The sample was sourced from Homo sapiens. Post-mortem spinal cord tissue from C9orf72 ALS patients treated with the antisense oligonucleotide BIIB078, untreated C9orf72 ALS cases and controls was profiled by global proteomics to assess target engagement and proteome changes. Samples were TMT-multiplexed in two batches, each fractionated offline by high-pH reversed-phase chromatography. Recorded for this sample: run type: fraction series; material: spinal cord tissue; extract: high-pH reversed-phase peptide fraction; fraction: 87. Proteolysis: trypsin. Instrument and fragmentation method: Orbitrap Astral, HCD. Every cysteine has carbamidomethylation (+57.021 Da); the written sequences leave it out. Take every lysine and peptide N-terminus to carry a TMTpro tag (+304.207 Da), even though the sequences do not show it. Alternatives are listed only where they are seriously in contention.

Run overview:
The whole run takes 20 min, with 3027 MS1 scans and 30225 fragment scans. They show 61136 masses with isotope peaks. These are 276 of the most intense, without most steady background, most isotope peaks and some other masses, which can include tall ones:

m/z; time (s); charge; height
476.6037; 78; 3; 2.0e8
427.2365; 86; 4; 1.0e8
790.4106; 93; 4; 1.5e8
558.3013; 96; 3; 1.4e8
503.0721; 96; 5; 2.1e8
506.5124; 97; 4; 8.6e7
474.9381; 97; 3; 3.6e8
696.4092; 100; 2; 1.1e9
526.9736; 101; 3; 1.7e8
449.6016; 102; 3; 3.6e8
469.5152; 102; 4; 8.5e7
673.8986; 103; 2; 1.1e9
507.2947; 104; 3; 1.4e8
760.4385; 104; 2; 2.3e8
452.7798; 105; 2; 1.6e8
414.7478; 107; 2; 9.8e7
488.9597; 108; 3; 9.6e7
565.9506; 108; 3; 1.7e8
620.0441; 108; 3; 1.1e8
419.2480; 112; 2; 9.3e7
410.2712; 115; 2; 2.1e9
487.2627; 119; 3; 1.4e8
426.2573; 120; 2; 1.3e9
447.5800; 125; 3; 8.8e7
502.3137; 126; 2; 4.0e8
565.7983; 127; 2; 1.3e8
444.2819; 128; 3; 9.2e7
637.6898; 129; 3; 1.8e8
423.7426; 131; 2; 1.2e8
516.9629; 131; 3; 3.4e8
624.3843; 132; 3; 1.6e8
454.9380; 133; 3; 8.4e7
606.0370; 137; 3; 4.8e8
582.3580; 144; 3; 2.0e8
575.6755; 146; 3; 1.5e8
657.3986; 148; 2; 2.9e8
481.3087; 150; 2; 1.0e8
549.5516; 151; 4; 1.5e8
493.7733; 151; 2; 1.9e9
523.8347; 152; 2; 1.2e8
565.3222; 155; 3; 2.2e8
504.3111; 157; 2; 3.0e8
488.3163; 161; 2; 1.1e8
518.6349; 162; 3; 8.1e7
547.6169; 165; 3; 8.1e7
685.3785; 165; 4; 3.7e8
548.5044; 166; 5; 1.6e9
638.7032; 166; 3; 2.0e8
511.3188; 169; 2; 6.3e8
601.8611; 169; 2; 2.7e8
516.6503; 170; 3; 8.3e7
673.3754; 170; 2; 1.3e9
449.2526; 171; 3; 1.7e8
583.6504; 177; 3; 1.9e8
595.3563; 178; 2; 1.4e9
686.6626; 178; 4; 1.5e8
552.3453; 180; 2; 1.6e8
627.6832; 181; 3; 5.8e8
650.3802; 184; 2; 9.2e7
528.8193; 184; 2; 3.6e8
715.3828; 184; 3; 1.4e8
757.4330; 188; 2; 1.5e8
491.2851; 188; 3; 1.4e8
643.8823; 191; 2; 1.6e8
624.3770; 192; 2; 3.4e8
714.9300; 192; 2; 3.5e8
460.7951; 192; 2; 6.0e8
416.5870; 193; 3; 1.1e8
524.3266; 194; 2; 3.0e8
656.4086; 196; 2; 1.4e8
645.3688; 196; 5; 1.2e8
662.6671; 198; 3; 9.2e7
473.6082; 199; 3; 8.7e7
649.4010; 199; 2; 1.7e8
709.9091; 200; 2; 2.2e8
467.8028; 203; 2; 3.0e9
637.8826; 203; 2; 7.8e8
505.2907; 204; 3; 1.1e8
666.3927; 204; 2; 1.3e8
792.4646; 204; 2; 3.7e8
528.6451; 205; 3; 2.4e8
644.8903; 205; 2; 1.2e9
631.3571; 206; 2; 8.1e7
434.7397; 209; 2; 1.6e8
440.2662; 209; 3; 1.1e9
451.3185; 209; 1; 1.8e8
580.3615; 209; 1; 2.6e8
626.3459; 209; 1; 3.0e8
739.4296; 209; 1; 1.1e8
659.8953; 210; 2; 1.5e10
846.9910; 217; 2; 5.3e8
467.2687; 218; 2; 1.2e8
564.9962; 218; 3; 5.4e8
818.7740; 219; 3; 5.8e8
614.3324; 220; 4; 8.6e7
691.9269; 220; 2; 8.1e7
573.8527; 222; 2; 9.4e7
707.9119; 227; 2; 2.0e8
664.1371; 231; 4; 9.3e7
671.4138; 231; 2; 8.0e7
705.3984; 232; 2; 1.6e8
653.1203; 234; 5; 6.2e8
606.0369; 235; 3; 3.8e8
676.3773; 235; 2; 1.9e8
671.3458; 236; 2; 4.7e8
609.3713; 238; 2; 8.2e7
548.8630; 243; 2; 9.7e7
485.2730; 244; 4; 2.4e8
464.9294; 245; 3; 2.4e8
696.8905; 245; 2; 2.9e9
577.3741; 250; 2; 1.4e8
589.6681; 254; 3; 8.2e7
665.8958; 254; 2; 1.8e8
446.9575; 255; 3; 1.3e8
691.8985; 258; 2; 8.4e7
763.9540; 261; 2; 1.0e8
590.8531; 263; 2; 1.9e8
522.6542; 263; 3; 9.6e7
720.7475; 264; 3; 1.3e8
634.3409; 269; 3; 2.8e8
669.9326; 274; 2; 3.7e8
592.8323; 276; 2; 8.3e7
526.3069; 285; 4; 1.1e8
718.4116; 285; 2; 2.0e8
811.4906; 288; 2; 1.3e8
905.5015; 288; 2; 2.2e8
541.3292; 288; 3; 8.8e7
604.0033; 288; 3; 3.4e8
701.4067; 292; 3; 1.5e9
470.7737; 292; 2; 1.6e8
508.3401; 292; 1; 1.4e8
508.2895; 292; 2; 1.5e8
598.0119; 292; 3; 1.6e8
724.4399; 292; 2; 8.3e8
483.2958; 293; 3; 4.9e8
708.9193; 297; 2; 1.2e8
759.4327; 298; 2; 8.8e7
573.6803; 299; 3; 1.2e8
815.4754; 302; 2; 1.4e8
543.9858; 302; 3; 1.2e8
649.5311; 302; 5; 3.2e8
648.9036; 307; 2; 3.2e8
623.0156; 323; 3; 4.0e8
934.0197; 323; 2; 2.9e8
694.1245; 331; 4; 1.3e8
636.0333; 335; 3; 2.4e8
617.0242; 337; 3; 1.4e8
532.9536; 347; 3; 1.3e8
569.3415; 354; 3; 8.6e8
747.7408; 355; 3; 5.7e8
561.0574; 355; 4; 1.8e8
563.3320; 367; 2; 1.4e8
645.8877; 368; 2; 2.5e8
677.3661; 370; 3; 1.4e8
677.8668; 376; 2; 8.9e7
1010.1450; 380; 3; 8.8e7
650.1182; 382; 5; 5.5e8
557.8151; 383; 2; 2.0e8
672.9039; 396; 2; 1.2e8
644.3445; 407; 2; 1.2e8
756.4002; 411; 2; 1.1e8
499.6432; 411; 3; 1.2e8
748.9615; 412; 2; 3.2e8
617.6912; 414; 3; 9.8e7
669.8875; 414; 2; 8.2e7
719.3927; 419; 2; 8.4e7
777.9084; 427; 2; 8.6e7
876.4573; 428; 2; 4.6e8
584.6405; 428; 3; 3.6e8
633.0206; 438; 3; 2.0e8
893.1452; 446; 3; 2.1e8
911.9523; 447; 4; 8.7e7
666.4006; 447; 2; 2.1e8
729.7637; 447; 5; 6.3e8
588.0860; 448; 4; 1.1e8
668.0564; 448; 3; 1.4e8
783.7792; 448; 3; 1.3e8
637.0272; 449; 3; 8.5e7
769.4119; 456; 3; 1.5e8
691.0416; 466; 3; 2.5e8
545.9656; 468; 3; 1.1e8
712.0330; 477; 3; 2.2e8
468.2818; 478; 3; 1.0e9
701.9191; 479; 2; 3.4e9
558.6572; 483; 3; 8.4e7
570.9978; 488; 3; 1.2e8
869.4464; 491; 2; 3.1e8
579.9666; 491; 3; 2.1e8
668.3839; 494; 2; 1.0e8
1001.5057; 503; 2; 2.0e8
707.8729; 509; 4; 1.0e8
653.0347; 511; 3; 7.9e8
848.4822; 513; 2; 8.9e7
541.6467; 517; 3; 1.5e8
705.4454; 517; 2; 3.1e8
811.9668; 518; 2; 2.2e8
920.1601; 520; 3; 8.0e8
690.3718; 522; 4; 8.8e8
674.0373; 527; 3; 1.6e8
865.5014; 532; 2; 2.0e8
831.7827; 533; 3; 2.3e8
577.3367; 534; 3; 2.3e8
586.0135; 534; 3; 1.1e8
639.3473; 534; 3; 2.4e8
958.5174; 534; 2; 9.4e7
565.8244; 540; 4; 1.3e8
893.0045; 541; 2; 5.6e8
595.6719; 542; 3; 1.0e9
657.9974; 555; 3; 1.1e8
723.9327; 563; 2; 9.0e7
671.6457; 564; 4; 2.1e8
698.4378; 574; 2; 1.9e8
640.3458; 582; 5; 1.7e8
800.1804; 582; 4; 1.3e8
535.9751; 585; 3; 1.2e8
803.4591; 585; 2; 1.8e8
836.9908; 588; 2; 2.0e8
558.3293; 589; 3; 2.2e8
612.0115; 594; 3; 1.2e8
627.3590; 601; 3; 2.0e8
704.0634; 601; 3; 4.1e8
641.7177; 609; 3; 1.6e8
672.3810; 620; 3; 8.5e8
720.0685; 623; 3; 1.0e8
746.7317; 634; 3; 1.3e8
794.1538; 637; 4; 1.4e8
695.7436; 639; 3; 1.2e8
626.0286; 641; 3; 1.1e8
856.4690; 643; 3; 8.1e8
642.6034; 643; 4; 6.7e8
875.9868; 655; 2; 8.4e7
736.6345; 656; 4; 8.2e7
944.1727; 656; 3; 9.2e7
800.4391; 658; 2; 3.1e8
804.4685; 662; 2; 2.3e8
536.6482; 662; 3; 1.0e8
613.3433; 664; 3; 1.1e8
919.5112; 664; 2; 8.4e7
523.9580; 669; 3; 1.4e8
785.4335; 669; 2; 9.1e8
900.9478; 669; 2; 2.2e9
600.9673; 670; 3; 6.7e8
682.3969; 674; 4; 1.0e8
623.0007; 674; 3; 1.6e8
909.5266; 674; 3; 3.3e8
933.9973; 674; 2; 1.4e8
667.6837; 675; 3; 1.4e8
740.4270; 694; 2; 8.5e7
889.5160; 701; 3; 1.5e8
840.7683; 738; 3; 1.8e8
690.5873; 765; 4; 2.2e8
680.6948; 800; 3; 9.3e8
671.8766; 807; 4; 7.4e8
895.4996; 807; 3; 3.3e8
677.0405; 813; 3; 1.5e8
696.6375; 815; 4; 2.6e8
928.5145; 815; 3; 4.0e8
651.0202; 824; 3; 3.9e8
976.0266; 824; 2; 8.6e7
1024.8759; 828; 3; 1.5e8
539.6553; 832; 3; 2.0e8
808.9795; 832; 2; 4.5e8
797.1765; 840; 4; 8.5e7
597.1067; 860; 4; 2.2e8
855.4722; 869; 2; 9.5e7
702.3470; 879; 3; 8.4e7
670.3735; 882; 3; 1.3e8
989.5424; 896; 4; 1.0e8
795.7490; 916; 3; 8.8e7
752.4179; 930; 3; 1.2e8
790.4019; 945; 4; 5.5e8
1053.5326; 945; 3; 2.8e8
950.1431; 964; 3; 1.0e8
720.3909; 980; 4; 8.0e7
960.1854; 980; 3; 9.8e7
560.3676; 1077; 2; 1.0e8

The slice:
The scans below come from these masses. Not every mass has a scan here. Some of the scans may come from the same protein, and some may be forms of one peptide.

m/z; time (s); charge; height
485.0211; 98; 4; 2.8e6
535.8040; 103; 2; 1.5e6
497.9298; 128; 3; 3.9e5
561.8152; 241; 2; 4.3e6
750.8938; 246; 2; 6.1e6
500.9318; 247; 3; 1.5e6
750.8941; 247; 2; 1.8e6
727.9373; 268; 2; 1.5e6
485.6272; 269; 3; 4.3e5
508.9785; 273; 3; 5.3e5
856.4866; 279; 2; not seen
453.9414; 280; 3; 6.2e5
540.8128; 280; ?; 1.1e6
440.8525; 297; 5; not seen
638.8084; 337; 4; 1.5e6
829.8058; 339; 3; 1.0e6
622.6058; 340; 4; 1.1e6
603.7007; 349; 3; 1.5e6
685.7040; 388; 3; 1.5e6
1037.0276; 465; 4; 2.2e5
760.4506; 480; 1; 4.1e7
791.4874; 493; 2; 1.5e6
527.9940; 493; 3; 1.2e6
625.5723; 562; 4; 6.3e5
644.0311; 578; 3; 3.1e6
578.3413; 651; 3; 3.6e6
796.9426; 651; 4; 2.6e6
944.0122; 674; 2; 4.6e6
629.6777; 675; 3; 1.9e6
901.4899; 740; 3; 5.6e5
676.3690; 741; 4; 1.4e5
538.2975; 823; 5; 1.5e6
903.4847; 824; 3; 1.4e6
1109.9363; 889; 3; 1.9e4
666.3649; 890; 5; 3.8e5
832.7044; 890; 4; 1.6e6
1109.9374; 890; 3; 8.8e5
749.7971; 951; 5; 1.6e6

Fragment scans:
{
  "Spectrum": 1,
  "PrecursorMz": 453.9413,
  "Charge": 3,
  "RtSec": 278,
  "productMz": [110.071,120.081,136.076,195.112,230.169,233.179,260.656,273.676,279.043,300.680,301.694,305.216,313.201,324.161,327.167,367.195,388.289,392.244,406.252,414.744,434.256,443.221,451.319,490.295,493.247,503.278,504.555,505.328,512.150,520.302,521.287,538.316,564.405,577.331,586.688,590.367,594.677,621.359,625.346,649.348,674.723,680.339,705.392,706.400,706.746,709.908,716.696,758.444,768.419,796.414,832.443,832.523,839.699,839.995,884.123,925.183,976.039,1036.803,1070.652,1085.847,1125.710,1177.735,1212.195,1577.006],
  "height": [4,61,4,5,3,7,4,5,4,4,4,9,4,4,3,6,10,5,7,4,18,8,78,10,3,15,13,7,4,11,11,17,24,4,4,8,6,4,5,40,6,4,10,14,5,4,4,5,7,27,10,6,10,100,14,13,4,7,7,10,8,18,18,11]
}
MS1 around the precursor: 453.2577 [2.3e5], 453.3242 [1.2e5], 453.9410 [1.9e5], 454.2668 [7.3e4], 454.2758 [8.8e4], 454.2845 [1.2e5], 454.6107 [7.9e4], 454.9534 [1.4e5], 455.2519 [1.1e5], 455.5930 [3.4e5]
Identified fragments:
mz,ion
451.319,y1
564.405,y2
520.302,b3
649.348,b4
796.414,b5
768.419,a5
120.081,Imm-F
305.216,intact tag
Likeliest peptide: GTGEFIK
ID confidence: highly likely, 90%

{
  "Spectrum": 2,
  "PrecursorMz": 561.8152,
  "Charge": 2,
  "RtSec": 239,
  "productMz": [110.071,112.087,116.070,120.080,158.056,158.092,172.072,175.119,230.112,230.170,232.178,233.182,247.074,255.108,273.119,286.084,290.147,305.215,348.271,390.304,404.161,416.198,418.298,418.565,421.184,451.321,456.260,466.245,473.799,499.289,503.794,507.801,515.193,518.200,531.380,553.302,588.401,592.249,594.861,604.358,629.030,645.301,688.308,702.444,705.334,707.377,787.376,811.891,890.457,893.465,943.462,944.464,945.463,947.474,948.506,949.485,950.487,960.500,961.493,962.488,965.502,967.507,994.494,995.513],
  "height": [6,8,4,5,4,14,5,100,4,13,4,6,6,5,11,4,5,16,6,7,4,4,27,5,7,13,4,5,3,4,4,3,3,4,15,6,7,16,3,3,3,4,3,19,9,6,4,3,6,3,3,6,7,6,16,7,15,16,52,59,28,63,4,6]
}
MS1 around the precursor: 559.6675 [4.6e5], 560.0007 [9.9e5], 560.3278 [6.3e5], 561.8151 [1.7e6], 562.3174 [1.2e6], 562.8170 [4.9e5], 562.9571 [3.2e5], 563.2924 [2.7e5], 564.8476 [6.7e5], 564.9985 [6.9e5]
Identified fragments:
mz,ion
175.119,y1
290.147,y2
421.184,y3
592.249,y5
705.334,y6
418.298,b1
531.380,b2
588.401,b3
702.444,b4
948.506,b6
158.092,y1-NH3
273.119,y2-NH3
404.161,y3-NH3
518.200,y4-NH3
688.308,y6-NH3
390.304,a1
553.302,prec-NH3²⁺
416.198,internal-IGNM
112.087,Imm-R-NH3
305.215,intact tag
Likeliest peptide: LIGNMDR
ID confidence: almost certain, 99%

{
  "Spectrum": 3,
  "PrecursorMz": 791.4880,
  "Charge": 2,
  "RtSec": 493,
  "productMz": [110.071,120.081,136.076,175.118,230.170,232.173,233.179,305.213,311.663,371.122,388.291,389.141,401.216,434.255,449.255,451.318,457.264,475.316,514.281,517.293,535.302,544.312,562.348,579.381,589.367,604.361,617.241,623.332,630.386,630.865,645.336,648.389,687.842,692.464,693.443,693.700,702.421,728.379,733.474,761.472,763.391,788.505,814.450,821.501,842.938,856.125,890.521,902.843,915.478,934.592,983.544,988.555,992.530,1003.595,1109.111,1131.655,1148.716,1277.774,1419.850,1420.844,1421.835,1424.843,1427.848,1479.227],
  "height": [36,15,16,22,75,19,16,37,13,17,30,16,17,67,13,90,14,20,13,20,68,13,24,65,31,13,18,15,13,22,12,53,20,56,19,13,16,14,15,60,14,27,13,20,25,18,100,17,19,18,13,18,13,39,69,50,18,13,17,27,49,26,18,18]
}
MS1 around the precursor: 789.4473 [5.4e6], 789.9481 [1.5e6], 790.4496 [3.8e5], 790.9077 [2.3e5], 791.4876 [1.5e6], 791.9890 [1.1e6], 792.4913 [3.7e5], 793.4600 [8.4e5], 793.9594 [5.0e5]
Identified fragments:
mz,ion
451.318,y1
579.381,y2
692.464,y3
821.501,y4
934.592,y5
1148.716,y7
434.255,b1
535.302,b2
648.389,b3
761.472,b4
890.521,b5
1003.595,b6
1131.655,b7
562.348,y2-NH3
517.293,b2-H2O
630.386,b3-H2O
733.474,a4
457.264,internal-TLLE
305.213,intact tag
Likeliest peptide: ETLLEIQK
ID confidence: almost certain, 99%

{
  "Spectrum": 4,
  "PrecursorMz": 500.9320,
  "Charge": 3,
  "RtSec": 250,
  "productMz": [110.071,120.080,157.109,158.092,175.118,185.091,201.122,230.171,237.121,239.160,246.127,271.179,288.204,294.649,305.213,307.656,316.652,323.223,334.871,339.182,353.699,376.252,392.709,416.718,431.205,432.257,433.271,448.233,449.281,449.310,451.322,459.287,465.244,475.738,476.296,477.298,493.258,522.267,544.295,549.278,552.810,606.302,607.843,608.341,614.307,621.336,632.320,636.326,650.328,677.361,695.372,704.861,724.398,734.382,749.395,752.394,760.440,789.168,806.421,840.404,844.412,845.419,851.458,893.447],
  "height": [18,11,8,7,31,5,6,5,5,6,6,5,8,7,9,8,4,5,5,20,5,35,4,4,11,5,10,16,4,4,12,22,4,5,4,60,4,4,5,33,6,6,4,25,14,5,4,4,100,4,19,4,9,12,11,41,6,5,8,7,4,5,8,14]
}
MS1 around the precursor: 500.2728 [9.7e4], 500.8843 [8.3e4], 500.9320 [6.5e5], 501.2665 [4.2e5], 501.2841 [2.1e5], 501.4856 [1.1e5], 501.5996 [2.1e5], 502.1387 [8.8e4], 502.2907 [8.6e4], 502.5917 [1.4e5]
Identified fragments:
mz,ion
175.118,y1
288.204,y2
448.233,y3
549.278,y4
650.328,y5
749.395,y6
806.421,y7
893.447,y8
376.252,b1
477.298,b2
608.341,b3
695.372,b4
752.394,b5
851.458,b6
157.109,y1-H2O
158.092,y1-NH3
271.179,y2-NH3
431.205,y3-NH3
632.320,y5-H2O
459.287,b2-H2O
677.361,b4-H2O
734.382,b5-H2O
449.310,a2
724.398,a5
201.122,internal-VT
305.213,intact tag
Likeliest peptide: ATMSGVTTCLR
ID confidence: almost certain, 99%

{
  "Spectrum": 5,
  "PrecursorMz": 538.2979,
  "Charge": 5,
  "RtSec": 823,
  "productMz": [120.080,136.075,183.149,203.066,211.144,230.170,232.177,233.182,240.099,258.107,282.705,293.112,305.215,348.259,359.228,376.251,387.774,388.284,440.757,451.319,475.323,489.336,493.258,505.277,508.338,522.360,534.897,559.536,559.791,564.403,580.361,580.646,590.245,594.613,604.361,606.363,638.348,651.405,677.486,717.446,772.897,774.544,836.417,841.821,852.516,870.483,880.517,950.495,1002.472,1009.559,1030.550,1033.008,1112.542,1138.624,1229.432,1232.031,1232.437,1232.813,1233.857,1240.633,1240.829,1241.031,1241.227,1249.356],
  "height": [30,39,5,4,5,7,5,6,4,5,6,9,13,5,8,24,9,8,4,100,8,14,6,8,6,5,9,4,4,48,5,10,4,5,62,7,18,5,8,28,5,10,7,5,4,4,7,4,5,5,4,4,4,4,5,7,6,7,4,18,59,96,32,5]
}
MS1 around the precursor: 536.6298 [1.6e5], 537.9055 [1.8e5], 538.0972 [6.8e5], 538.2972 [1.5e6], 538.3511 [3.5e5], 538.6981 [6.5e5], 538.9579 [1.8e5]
Identified fragments:
mz,ion
451.319,y1
564.403,y2
282.705,y2²⁺
677.486,y3
774.544,y4
387.774,y4²⁺
376.251,b1
489.336,b2
604.361,b3
717.446,b4
880.517,b5
1009.559,b6
638.348,y9-NH3²⁺
348.259,a1
852.516,a5
183.149,internal-PL-CO
203.066,internal-DS
211.144,internal-PL
240.099,internal-EQ-H2O
258.107,internal-EQ
293.112,internal-YE
136.075,Imm-Y
305.215,intact tag
Likeliest peptide: AIDIYEQVGTNAMDSPLLK via the M+1 peak
ID confidence: almost certain, 99%

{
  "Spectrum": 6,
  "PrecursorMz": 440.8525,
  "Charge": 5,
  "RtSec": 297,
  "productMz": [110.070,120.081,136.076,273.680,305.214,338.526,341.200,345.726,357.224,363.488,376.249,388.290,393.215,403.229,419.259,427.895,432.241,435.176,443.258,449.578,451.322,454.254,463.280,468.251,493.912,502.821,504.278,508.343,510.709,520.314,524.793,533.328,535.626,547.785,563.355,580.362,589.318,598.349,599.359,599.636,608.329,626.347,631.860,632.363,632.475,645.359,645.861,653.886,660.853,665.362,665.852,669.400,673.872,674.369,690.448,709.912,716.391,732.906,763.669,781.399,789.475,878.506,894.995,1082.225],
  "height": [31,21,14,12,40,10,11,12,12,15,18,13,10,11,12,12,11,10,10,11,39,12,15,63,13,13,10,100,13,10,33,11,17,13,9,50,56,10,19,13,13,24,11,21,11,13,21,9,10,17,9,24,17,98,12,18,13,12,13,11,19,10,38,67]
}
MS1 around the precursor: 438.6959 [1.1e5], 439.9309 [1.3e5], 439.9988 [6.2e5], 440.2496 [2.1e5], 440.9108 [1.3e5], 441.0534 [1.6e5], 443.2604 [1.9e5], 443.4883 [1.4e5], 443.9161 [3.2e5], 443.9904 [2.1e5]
Identified fragments:
mz,ion
451.322,y1
508.343,y2
419.259,b1
669.400,b3
468.251,b5²⁺
524.793,b6²⁺
589.318,b7²⁺
393.215,b7³⁺
645.861,b8²⁺
674.369,b9²⁺
690.448,y4-CH4SO
665.362,b9-H2O²⁺
665.852,b9-NH3²⁺
110.070,Imm-H
305.214,intact tag
Likeliest peptide: NLHHELELGVVM(+15.99)GK
ID confidence: almost certain, 99%

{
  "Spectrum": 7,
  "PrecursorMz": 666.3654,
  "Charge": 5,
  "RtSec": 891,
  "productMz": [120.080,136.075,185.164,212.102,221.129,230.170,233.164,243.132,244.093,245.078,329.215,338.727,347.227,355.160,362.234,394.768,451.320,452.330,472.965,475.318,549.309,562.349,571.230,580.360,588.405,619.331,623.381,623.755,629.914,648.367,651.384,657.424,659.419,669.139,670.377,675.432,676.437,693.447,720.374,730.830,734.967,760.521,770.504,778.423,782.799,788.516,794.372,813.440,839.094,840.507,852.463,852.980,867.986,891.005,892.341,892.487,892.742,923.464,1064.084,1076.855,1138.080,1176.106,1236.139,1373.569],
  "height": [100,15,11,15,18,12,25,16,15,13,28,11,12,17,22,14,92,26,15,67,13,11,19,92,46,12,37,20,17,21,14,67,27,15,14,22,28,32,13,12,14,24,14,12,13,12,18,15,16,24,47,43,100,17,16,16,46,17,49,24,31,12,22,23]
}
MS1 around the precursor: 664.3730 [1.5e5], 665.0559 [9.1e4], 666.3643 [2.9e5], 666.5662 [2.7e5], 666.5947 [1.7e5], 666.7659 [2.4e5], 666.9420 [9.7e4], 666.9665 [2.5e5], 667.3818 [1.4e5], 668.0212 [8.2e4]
Identified fragments:
mz,ion
451.320,y1
580.360,y2
693.447,y3
347.227,y3²⁺
840.507,y4
891.005,y13²⁺
362.234,b1
475.318,b2
588.405,b3
675.432,b4
788.516,b5
852.463,b12²⁺
562.349,y2-H2O
657.424,b4-H2O
770.504,b5-H2O
892.487,b13-NH3²⁺
1236.139,b20-NH3²⁺
760.521,a5
243.132,internal-LE
245.078,internal-DE
355.160,internal-PGEA
571.230,internal-PGEATD
120.080,Imm-F
Likeliest peptide: GIISILDEECLRPGEATDLTFLEK
ID confidence: highly likely, 90%

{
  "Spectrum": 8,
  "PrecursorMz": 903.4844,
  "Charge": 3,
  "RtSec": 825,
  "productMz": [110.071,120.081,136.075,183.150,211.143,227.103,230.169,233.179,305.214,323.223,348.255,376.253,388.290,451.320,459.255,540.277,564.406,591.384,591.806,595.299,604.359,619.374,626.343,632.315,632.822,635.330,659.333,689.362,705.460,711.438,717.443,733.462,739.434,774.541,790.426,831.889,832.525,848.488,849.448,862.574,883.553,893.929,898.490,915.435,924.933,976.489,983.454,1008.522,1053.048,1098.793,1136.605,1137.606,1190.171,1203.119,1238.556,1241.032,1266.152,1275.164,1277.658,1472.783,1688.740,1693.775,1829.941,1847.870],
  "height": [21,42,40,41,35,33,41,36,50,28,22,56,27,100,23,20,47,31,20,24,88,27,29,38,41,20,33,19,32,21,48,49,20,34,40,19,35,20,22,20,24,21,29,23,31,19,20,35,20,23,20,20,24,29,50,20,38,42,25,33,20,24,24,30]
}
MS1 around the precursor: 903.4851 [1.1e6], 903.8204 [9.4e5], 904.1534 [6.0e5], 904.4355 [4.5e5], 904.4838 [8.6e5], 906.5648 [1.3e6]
Identified fragments:
mz,ion
451.320,y1
564.406,y2
774.541,y4
1472.783,y11
1053.048,y16²⁺
376.253,b1
604.359,b3
717.443,b4
1137.606,b7
1847.870,b14
348.255,a1
136.075,Imm-Y
305.214,intact tag
Likeliest peptide: AIDIYEQVGTNAMDSPLLK and a sodium ion in place of a proton (+21.982 Da), position not fixed by the fragments
ID confidence: highly likely, 90%

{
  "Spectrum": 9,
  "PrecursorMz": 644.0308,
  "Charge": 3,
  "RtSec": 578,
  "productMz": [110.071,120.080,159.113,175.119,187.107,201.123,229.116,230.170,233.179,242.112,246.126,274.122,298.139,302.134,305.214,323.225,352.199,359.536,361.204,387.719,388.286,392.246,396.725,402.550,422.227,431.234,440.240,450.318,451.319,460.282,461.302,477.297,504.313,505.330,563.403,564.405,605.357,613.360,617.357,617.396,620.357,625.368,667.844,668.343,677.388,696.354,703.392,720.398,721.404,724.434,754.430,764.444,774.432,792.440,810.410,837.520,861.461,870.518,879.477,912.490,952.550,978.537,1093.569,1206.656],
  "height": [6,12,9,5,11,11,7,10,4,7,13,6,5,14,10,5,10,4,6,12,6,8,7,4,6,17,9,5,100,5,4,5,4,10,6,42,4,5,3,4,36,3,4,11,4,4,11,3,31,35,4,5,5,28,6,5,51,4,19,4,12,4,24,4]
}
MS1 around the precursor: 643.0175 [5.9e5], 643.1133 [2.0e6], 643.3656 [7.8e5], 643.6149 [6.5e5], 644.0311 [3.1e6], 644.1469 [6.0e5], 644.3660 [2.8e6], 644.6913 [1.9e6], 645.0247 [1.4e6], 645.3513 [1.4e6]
Identified fragments:
mz,ion
451.319,y1
564.405,y2
724.434,y3
837.520,y4
952.550,y5
392.246,b1
505.330,b2
620.357,b3
721.404,b4
792.440,b5
879.477,b6
978.537,b7
1093.569,b8
1206.656,b9
703.392,b4-H2O
774.432,b5-H2O
861.461,b6-H2O
764.444,a5
159.113,internal-SV-CO
187.107,internal-SV
201.123,internal-LD-CO
229.116,internal-LD
246.126,internal-LC-CO
274.122,internal-LC
302.134,internal-SVD
305.214,intact tag
Likeliest peptide: SLDTASVDLCIK
ID confidence: almost certain, 99%

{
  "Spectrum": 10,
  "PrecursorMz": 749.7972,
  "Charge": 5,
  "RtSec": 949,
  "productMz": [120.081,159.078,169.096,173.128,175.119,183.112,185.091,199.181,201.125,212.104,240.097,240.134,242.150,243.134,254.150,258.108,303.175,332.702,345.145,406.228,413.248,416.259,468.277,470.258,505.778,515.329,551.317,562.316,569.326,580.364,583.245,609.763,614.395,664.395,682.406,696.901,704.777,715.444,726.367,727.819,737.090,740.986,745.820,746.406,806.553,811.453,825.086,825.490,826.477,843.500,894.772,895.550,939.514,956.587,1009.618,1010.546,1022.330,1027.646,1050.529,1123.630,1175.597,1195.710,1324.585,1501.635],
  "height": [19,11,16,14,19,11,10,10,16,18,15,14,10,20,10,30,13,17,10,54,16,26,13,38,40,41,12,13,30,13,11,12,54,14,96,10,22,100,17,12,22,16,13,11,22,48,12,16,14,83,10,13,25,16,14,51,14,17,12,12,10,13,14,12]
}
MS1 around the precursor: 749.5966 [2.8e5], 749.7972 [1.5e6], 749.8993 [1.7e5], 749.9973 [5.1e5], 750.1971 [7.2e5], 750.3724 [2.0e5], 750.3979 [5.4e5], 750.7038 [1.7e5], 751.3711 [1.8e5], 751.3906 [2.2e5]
Identified fragments:
mz,ion
175.119,y1
303.175,y2
416.259,y3
515.329,y4
614.395,y5
715.444,y6
843.500,y7
956.587,y8
1195.710,y11
1175.597,y21²⁺
468.277,b1
569.326,b2
682.406,b3
811.453,b4
939.514,b5
1010.546,b6
1123.630,b7
825.490,y7-H2O
826.477,y7-NH3
413.248,y7-H2O²⁺
1009.618,y9-H2O
551.317,b2-H2O
664.395,b3-H2O
169.096,internal-PA
173.128,internal-LS-CO
183.112,internal-LS-H2O
201.125,internal-LS
212.104,internal-NP
240.097,internal-EQ-H2O
240.134,internal-PAA
242.150,internal-IQ
243.134,internal-LE
258.108,internal-EQ
Likeliest peptide: YTLEQALLSASQEIEMHADNPAAIQTVVLQR via the M+1 peak
ID confidence: almost certain, 99%

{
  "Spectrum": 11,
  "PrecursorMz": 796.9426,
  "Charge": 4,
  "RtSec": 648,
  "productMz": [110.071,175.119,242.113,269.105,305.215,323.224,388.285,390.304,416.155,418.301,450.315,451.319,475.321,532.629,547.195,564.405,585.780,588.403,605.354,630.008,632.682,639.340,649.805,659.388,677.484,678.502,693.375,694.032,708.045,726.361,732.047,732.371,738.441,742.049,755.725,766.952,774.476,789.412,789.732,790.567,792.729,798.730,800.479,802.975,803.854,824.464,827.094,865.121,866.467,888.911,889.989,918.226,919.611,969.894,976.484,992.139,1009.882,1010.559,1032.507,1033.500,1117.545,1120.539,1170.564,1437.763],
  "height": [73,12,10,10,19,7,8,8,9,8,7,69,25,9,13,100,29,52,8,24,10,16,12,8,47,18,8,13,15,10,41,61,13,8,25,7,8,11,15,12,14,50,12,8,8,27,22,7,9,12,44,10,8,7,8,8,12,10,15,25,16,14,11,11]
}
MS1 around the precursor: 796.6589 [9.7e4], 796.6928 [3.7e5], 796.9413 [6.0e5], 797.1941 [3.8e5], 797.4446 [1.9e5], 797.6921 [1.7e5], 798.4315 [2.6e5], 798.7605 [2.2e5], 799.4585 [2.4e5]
Identified fragments:
mz,ion
451.319,y1
564.405,y2
677.484,y3
790.567,y4
919.611,y5
418.301,b1
475.321,b2
588.403,b3
800.479,b5
738.441,b8²⁺
766.952,b9²⁺
824.464,b10²⁺
889.989,b11²⁺
639.340,b12³⁺
732.047,b14³⁺
755.725,b15³⁺
798.730,b16³⁺
390.304,a1
269.105,internal-MH
416.155,internal-HYD
547.195,internal-DMHY
605.354,internal-KGD
110.071,Imm-H
305.215,intact tag
Likeliest peptide: LGLPDENKGDMHYDAEIILK via the M+1 peak
ID confidence: almost certain, 99%

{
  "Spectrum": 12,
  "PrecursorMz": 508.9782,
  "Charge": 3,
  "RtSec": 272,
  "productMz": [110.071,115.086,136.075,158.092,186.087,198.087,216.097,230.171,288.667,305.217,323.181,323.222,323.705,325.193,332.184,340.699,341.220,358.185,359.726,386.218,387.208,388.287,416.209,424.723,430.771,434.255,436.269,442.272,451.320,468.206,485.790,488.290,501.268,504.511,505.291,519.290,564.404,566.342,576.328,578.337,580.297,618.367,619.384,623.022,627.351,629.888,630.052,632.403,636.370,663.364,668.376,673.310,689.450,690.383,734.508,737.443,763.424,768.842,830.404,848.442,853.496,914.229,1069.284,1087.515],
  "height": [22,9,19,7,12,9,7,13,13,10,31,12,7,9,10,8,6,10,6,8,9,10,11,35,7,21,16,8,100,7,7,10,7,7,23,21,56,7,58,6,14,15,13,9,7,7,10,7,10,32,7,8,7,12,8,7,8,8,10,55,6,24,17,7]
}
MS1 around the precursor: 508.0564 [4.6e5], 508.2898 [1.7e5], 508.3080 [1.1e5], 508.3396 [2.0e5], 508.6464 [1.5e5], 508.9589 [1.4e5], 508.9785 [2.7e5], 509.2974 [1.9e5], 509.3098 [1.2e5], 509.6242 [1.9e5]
Identified fragments:
mz,ion
451.320,y1
564.404,y2
734.508,y4
434.255,b1
505.291,b2
576.328,b3
663.364,b4
848.442,b6
Likeliest peptide: EAASQGLLK
ID confidence: almost certain, 99%

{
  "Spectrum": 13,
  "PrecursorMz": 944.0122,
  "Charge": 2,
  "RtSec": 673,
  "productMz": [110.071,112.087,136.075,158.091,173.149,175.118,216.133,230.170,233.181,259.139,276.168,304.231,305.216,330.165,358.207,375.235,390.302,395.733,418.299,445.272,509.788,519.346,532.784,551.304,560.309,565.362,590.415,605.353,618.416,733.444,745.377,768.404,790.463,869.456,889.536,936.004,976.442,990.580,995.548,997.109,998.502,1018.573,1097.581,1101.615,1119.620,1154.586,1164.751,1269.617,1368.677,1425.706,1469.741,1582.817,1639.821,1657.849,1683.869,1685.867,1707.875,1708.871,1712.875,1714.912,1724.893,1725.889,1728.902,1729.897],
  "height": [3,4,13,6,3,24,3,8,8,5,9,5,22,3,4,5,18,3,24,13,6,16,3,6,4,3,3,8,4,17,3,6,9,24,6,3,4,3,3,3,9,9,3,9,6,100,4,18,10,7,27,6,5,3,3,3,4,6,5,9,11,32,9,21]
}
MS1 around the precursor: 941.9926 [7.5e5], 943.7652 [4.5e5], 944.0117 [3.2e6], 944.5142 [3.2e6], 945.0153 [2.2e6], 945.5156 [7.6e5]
Identified fragments:
mz,ion
175.118,y1
276.168,y2
375.235,y3
605.353,y5
768.404,y6
869.456,y7
998.502,y8
1097.581,y9
1154.586,y10
1269.617,y11
1368.677,y12
1469.741,y13
418.299,b1
519.346,b2
618.416,b3
733.444,b4
790.463,b5
889.536,b6
1018.573,b7
1119.620,b8
158.091,y1-NH3
259.139,y2-NH3
358.207,y3-NH3
1101.615,b8-H2O
390.302,a1
590.415,a3
990.580,a7
330.165,internal-VET
112.087,Imm-R-NH3
136.075,Imm-Y
305.216,intact tag
Likeliest peptide: LTVDGVETYMVVTR
ID confidence: almost certain, 99%

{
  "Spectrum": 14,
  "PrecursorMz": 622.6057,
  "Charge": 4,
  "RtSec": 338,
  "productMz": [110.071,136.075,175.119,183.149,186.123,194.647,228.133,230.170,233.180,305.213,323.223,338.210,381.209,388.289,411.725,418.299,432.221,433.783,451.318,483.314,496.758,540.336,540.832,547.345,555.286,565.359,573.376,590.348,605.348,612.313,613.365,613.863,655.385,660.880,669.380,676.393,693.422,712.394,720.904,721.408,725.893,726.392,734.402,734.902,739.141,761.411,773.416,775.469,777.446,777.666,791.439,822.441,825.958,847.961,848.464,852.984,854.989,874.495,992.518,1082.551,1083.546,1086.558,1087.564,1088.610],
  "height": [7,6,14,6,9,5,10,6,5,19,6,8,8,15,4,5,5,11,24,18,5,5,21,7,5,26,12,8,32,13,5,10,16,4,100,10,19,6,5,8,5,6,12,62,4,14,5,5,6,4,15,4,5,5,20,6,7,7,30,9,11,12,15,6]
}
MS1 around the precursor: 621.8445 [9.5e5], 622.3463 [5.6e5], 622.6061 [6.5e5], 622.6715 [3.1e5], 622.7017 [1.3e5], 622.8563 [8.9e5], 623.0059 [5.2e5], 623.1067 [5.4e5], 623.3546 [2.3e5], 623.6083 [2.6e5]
Identified fragments:
mz,ion
451.318,y1
565.359,y2
693.422,y3
433.783,b2²⁺
483.314,b3²⁺
540.832,b4²⁺
605.348,b5²⁺
669.380,b6²⁺
734.902,b7²⁺
791.439,b8²⁺
848.464,b9²⁺
676.393,y3-NH3
775.469,y4-NH3
725.893,b7-H2O²⁺
726.392,b7-NH3²⁺
228.133,internal-LN
305.213,intact tag
Likeliest peptide: KEVDEQMLNVQNK
ID confidence: almost certain, 99%

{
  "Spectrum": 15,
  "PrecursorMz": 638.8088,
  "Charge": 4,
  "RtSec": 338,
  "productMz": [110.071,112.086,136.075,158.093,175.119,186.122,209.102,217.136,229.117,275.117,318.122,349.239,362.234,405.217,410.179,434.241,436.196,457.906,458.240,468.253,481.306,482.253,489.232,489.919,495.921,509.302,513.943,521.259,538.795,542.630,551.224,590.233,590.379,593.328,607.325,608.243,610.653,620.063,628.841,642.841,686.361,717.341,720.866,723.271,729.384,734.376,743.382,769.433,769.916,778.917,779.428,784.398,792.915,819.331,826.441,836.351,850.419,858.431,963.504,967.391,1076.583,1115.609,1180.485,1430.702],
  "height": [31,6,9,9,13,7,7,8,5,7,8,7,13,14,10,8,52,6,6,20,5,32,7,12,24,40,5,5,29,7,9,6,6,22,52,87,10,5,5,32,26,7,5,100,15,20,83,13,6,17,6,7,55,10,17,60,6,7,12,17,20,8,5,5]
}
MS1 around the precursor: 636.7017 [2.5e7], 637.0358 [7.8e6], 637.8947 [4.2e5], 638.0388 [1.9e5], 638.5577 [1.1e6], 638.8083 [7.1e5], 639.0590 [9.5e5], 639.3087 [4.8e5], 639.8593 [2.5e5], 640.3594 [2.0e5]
Identified fragments:
mz,ion
175.119,y1
436.196,y3
551.224,y4
608.243,y5
723.271,y6
836.351,y7
967.391,y8
362.234,b1
509.302,b2
826.441,b5
963.504,b6
482.253,b6²⁺
1076.583,b7
538.795,b7²⁺
607.325,b8²⁺
405.217,b8³⁺
642.841,b9²⁺
686.361,b10²⁺
457.906,b10³⁺
743.382,b11²⁺
495.921,b11³⁺
792.915,b12²⁺
858.431,b13²⁺
158.093,y1-NH3
318.122,y2-NH3
590.233,y5-H2O
819.331,y7-NH3
734.376,b11-H2O²⁺
784.398,b12-NH3²⁺
481.306,a2
209.102,internal-HA
229.117,internal-LD
410.179,internal-HASN
458.240,internal-NVML
110.071,Imm-H
112.086,Imm-R-NH3
136.075,Imm-Y
Likeliest peptide: GFPYGHLHASNVMLDGDTCR via the M+1 peak
ID confidence: almost certain, 99%

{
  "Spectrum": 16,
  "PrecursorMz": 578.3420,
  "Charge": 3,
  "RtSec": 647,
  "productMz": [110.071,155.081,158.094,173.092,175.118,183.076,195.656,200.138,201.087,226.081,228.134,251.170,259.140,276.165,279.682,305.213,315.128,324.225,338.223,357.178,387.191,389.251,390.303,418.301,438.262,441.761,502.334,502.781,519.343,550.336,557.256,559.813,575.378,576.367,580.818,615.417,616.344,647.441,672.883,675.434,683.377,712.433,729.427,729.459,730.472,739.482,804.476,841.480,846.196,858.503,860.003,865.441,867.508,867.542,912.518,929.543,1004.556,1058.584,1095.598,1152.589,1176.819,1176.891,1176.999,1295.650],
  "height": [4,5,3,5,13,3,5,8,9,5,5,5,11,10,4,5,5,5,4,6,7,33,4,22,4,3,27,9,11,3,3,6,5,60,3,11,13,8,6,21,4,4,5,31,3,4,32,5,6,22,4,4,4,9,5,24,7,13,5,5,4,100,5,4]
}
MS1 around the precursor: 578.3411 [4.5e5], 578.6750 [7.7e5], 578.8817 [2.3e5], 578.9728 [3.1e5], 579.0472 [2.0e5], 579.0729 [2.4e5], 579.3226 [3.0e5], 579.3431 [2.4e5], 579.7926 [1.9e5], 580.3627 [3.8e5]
Identified fragments:
mz,ion
175.118,y1
276.165,y2
1058.584,y9
418.301,b1
519.343,b2
675.434,b4
729.427,b11²⁺
158.094,y1-NH3
259.140,y2-NH3
390.303,a1
647.441,a4
305.213,intact tag
Likeliest peptide: LTVGRRSSPAQTR
ID confidence: about even, 55%

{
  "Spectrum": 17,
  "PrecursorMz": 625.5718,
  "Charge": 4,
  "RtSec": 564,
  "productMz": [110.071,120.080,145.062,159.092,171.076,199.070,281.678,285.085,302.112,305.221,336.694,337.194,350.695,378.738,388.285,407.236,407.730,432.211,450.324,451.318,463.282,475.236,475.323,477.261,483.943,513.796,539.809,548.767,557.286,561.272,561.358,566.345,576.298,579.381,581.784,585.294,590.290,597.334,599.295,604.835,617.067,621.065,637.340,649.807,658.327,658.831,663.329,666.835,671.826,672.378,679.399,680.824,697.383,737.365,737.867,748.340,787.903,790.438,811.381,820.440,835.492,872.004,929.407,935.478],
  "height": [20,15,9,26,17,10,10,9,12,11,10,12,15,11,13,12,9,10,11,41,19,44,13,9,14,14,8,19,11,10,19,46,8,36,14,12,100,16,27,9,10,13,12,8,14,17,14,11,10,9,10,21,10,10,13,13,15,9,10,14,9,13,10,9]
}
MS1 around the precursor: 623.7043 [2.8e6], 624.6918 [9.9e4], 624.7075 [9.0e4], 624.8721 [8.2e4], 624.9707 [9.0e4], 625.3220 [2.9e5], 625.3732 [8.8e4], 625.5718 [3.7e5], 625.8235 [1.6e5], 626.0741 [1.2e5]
Identified fragments:
mz,ion
451.318,y1
566.345,y2
463.282,b2
697.383,b4
475.236,b6²⁺
548.767,b7²⁺
599.295,b8²⁺
680.824,b9²⁺
737.365,b10²⁺
590.290,b8-H2O²⁺
671.826,b9-H2O²⁺
621.065,prec-NH3⁴⁺
110.071,Imm-H
120.080,Imm-F
737.867,b10²⁺ M+1
Likeliest peptide: ASFSHDFTYLVSGSEDK via the M+1 peak
ID confidence: almost certain, 99%

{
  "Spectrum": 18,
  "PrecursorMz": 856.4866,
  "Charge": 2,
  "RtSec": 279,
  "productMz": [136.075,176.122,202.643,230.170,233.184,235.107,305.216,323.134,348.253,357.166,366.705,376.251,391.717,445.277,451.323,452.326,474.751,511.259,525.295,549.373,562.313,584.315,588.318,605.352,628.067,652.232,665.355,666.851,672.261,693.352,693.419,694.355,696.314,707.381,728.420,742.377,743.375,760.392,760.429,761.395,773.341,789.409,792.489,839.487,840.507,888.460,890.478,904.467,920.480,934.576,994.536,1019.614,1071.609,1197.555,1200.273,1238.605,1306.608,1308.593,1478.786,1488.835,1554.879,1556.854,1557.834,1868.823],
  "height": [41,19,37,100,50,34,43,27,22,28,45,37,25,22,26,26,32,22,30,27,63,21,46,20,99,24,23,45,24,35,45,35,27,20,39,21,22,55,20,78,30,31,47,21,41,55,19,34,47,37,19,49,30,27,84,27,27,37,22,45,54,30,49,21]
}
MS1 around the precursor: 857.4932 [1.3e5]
Identified fragments:
mz,ion
451.323,y1
693.419,y3
792.489,y4
1019.614,y6
562.313,b2
693.352,b3
920.480,b5
789.409,b4-NH3
665.355,a3
305.216,intact tag
Likeliest peptide: EQMLNVQNK
ID confidence: almost certain, 98%

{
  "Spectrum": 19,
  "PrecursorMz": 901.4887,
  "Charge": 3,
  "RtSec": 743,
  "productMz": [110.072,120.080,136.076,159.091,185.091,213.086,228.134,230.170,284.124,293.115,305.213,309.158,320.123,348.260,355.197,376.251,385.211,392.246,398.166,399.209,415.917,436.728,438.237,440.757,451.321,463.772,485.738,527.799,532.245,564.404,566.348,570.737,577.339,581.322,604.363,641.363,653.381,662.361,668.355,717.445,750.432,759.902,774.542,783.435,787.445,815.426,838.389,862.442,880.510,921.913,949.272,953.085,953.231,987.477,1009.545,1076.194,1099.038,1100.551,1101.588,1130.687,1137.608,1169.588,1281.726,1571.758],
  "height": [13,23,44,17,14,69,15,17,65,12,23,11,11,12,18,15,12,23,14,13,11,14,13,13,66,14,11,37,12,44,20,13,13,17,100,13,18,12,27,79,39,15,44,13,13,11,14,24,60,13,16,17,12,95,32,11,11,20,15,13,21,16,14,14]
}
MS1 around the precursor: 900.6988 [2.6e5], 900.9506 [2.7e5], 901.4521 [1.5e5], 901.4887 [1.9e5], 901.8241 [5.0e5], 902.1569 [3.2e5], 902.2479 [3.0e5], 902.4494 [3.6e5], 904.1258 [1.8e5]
Relative to scan 8, this peptide measures about 5.99 Da lighter. The peaks in common include that scan's b1, b3, b4, b7, y1, y2 and y4.
Identified fragments:
mz,ion
451.321,y1
564.404,y2
774.542,y4
783.435,y12²⁺
376.251,b1
604.363,b3
717.445,b4
880.510,b5
1009.545,b6
1137.608,b7
348.260,a1
136.076,Imm-Y
305.213,intact tag
Likeliest peptide: AIDIYEQVGTNAM(+15.99)DSPLLK
ID confidence: almost certain, 99%

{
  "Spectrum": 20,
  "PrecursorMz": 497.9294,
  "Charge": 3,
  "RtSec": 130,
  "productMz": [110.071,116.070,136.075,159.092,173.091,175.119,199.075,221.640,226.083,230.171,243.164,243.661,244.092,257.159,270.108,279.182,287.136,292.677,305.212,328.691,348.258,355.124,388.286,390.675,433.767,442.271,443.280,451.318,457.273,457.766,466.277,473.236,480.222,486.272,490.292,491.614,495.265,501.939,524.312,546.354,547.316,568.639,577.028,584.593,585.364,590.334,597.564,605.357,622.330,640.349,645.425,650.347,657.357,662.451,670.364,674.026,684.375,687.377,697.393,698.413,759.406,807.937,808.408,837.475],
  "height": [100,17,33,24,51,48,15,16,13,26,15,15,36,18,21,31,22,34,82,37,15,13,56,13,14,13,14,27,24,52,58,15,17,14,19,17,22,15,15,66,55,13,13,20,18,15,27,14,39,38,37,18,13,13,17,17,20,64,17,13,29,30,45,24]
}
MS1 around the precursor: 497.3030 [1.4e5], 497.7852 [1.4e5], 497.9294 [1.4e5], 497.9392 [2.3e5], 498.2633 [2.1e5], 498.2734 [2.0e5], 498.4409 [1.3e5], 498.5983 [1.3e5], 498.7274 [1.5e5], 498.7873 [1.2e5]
Identified fragments:
mz,ion
175.119,y1
622.330,y5
808.408,y6
473.236,y7²⁺
490.292,b3
547.316,b4
684.375,b5
110.071,Imm-H
136.075,Imm-Y
159.092,Imm-W
305.212,intact tag
Likeliest peptide: GGAGHWNGLYR
ID confidence: almost certain, 99%

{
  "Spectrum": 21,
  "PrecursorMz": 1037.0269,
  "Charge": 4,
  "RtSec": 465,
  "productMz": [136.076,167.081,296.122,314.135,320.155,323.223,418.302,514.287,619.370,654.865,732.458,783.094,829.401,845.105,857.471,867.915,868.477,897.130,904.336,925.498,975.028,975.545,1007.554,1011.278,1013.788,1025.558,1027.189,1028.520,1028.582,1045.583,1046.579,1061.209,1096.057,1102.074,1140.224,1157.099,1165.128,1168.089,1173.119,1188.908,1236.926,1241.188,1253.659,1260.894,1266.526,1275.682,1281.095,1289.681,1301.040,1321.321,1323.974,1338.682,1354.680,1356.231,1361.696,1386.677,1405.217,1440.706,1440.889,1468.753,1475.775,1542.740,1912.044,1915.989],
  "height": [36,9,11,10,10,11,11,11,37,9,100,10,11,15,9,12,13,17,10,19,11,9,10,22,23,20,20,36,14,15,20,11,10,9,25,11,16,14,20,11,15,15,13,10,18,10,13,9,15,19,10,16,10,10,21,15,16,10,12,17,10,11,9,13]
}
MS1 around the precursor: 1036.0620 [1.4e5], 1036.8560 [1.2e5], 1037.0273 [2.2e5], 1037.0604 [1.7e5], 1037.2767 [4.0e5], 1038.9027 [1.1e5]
Identified fragments:
mz,ion
868.477,y5
925.498,y13²⁺
975.028,y14²⁺
1025.558,y15²⁺
1253.659,y19²⁺
418.302,b1
619.370,b3
732.458,b4
1045.583,b7
1165.128,y18-NH3²⁺
1028.582,b7-NH3
314.135,internal-PSE
136.076,Imm-Y
Likeliest peptide: LNSLPSEYESGSACPAQTVHYRPIN(+0.98)LSSSENK
ID confidence: about even, 55%
Other contenders: LNSLPSEYESGSACPAQTVHYRPINLSSSENK via the M+1 peak, less likely, 10%; LNSLPSEYESGSACPAQTVHYR(+0.98)PINLSSSENK, less likely, 10%

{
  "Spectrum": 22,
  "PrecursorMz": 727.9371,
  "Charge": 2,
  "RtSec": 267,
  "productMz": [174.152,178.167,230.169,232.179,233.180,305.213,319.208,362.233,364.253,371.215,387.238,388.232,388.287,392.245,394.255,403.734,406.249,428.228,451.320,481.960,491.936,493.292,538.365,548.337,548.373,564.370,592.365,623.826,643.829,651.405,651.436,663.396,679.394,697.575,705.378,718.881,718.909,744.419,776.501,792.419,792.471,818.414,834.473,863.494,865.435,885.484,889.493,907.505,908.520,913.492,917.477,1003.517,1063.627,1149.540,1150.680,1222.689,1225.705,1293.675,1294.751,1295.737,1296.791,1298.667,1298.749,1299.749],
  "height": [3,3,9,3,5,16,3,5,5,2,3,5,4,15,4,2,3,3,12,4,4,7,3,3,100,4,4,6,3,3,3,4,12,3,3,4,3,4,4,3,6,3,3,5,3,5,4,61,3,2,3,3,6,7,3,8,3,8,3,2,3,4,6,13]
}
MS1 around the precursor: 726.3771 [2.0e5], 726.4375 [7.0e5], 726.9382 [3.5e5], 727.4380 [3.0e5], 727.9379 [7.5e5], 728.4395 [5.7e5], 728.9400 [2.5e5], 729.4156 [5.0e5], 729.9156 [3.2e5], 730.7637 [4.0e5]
Identified fragments:
mz,ion
451.320,y1
548.373,y2
663.396,y3
1063.627,y7
392.245,b1
493.292,b2
592.365,b3
679.394,b4
792.471,b5
907.505,b6
889.493,b6-H2O
364.253,a1
564.370,a3
305.213,intact tag
Likeliest peptide: STVSLDPK
ID confidence: almost certain, 99%

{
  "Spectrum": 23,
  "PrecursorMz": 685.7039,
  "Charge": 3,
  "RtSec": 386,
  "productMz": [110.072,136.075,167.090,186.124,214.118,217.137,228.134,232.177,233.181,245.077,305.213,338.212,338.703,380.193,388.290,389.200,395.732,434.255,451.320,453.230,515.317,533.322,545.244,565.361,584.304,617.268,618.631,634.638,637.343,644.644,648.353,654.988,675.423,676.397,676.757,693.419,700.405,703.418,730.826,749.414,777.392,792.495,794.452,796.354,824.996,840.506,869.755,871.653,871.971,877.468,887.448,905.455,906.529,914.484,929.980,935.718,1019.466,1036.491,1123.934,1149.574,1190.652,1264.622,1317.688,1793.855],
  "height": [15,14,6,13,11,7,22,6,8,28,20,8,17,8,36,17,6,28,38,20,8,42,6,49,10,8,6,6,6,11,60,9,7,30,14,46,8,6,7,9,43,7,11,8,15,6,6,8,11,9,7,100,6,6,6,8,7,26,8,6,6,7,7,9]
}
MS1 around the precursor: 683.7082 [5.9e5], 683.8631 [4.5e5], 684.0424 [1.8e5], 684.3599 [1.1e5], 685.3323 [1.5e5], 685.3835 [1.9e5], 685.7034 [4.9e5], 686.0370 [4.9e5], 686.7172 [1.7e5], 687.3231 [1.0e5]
Relative to scan 18, the neutral mass is about 343.13 Da heavier. The peaks in common include that scan's y1, y3 and y4. Shifted by that mass: that scan's b2 to 905.455 (b5 here), b3 to 1036.491 (b6 here).
Identified fragments:
mz,ion
451.320,y1
565.361,y2
693.419,y3
792.495,y4
906.529,y5
434.255,b1
533.322,b2
648.353,b3
777.392,b4
905.455,b5
1036.491,b6
1149.574,b7
676.397,y3-NH3
338.703,y3-NH3²⁺
515.317,b2-H2O
887.448,b5-H2O
1019.466,b6-NH3
186.124,internal-NV-CO
214.118,internal-NV
228.134,internal-LN
245.077,internal-DE
305.213,intact tag
Likeliest peptide: EVDEQMLNVQNK
ID confidence: almost certain, 99%

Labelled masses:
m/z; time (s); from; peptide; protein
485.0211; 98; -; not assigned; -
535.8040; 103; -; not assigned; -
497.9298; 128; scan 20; GGAGHWNGLYR; ITPR3
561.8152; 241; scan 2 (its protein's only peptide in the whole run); LIGNMDR; PXK (or a close relative) (rests on one peptide)
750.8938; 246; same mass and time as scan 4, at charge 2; ATMSGVTTCLR; TUBB4B (or a close relative)
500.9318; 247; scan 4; ATMSGVTTCLR; TUBB4B (or a close relative)
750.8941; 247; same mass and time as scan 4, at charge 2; ATMSGVTTCLR; TUBB4B (or a close relative)
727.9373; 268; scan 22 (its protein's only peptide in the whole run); STVSLDPK; PRPF4 (rests on one peptide)
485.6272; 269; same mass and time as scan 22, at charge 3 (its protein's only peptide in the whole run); STVSLDPK; PRPF4 (rests on one peptide)
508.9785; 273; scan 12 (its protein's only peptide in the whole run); EAASQGLLK; PPP1R16A (rests on one peptide)
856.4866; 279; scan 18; EQMLNVQNK; TUBB4B (or a close relative)
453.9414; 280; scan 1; GTGEFIK; CLCC1
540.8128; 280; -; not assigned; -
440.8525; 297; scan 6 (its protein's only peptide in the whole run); NLHHELELGVVM(+15.99)GK; FAHD1 (rests on one peptide)
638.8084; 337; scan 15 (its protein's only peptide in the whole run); GFPYGHLHASNVMLDGDTCR via the M+1 peak; PXK (rests on one peptide)
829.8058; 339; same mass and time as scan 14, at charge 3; KEVDEQMLNVQNK; TUBB4B (or a close relative)
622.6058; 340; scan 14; KEVDEQMLNVQNK; TUBB4B (or a close relative)
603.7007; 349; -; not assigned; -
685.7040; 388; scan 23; EVDEQMLNVQNK; TUBB4B (or a close relative)
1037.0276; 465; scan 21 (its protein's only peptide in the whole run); LNSLPSEYESGSACPAQTVHYRPIN(+0.98)LSSSENK (uncertain); PLEKHA5, if the peptide is right (rests on one peptide)
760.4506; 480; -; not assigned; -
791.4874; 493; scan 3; ETLLEIQK; CLCC1
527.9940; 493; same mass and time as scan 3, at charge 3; ETLLEIQK; CLCC1
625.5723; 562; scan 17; ASFSHDFTYLVSGSEDK via the M+1 peak; WDR44
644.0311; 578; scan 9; SLDTASVDLCIK; TMLHE
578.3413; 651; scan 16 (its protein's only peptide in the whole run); LTVGRRSSPAQTR (uncertain); FAF1, if the peptide is right (rests on one peptide)
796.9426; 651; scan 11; LGLPDENKGDMHYDAEIILK via the M+1 peak; CLCC1
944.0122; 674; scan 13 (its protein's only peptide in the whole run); LTVDGVETYMVVTR; PIP4K2B (rests on one peptide)
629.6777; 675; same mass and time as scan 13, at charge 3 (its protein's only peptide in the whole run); LTVDGVETYMVVTR; PIP4K2B (rests on one peptide)
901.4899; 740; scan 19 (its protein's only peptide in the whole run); AIDIYEQVGTNAM(+15.99)DSPLLK; NAPA (rests on one peptide)
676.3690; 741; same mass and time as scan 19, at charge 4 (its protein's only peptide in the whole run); AIDIYEQVGTNAM(+15.99)DSPLLK; NAPA (rests on one peptide)
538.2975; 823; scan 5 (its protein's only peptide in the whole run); AIDIYEQVGTNAMDSPLLK via the M+1 peak; NAPA (rests on one peptide)
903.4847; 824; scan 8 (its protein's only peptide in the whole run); AIDIYEQVGTNAMDSPLLK with a sodium ion in place of a proton (+21.982 Da) (unlocalised); NAPA (rests on one peptide)
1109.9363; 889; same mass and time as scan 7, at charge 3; GIISILDEECLRPGEATDLTFLEK; MYO1C (or a close relative)
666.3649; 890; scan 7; GIISILDEECLRPGEATDLTFLEK; MYO1C (or a close relative)
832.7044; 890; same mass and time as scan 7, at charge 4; GIISILDEECLRPGEATDLTFLEK; MYO1C (or a close relative)
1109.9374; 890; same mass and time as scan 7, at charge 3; GIISILDEECLRPGEATDLTFLEK; MYO1C (or a close relative)
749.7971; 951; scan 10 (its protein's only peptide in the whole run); YTLEQALLSASQEIEMHADNPAAIQTVVLQR via the M+1 peak; PLEKHA5 (rests on one peptide)

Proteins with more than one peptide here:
- Scans 1, 3 and 11: 3 peptides of Chloride channel CLIC-like protein 1 (CLCC1, Q96S66). These scans cover residues 111-130, 132-139 and 318-324 of its 551 residues.
- Scans 2 and 15: 2 peptides of PX domain-containing protein kinase-like protein (PXK, Q7Z7A4). These scans cover residues 80-86 and 283-302 of its 578 residues. 1 of the peptides could also come from a close relative.
- Scans 4, 14, 18 and 23: 4 peptides of Tubulin beta-4B chain (TUBB4B, P68371). These scans cover residues 231-241 and 324-336 of its 445 residues. Each could also come from a close relative.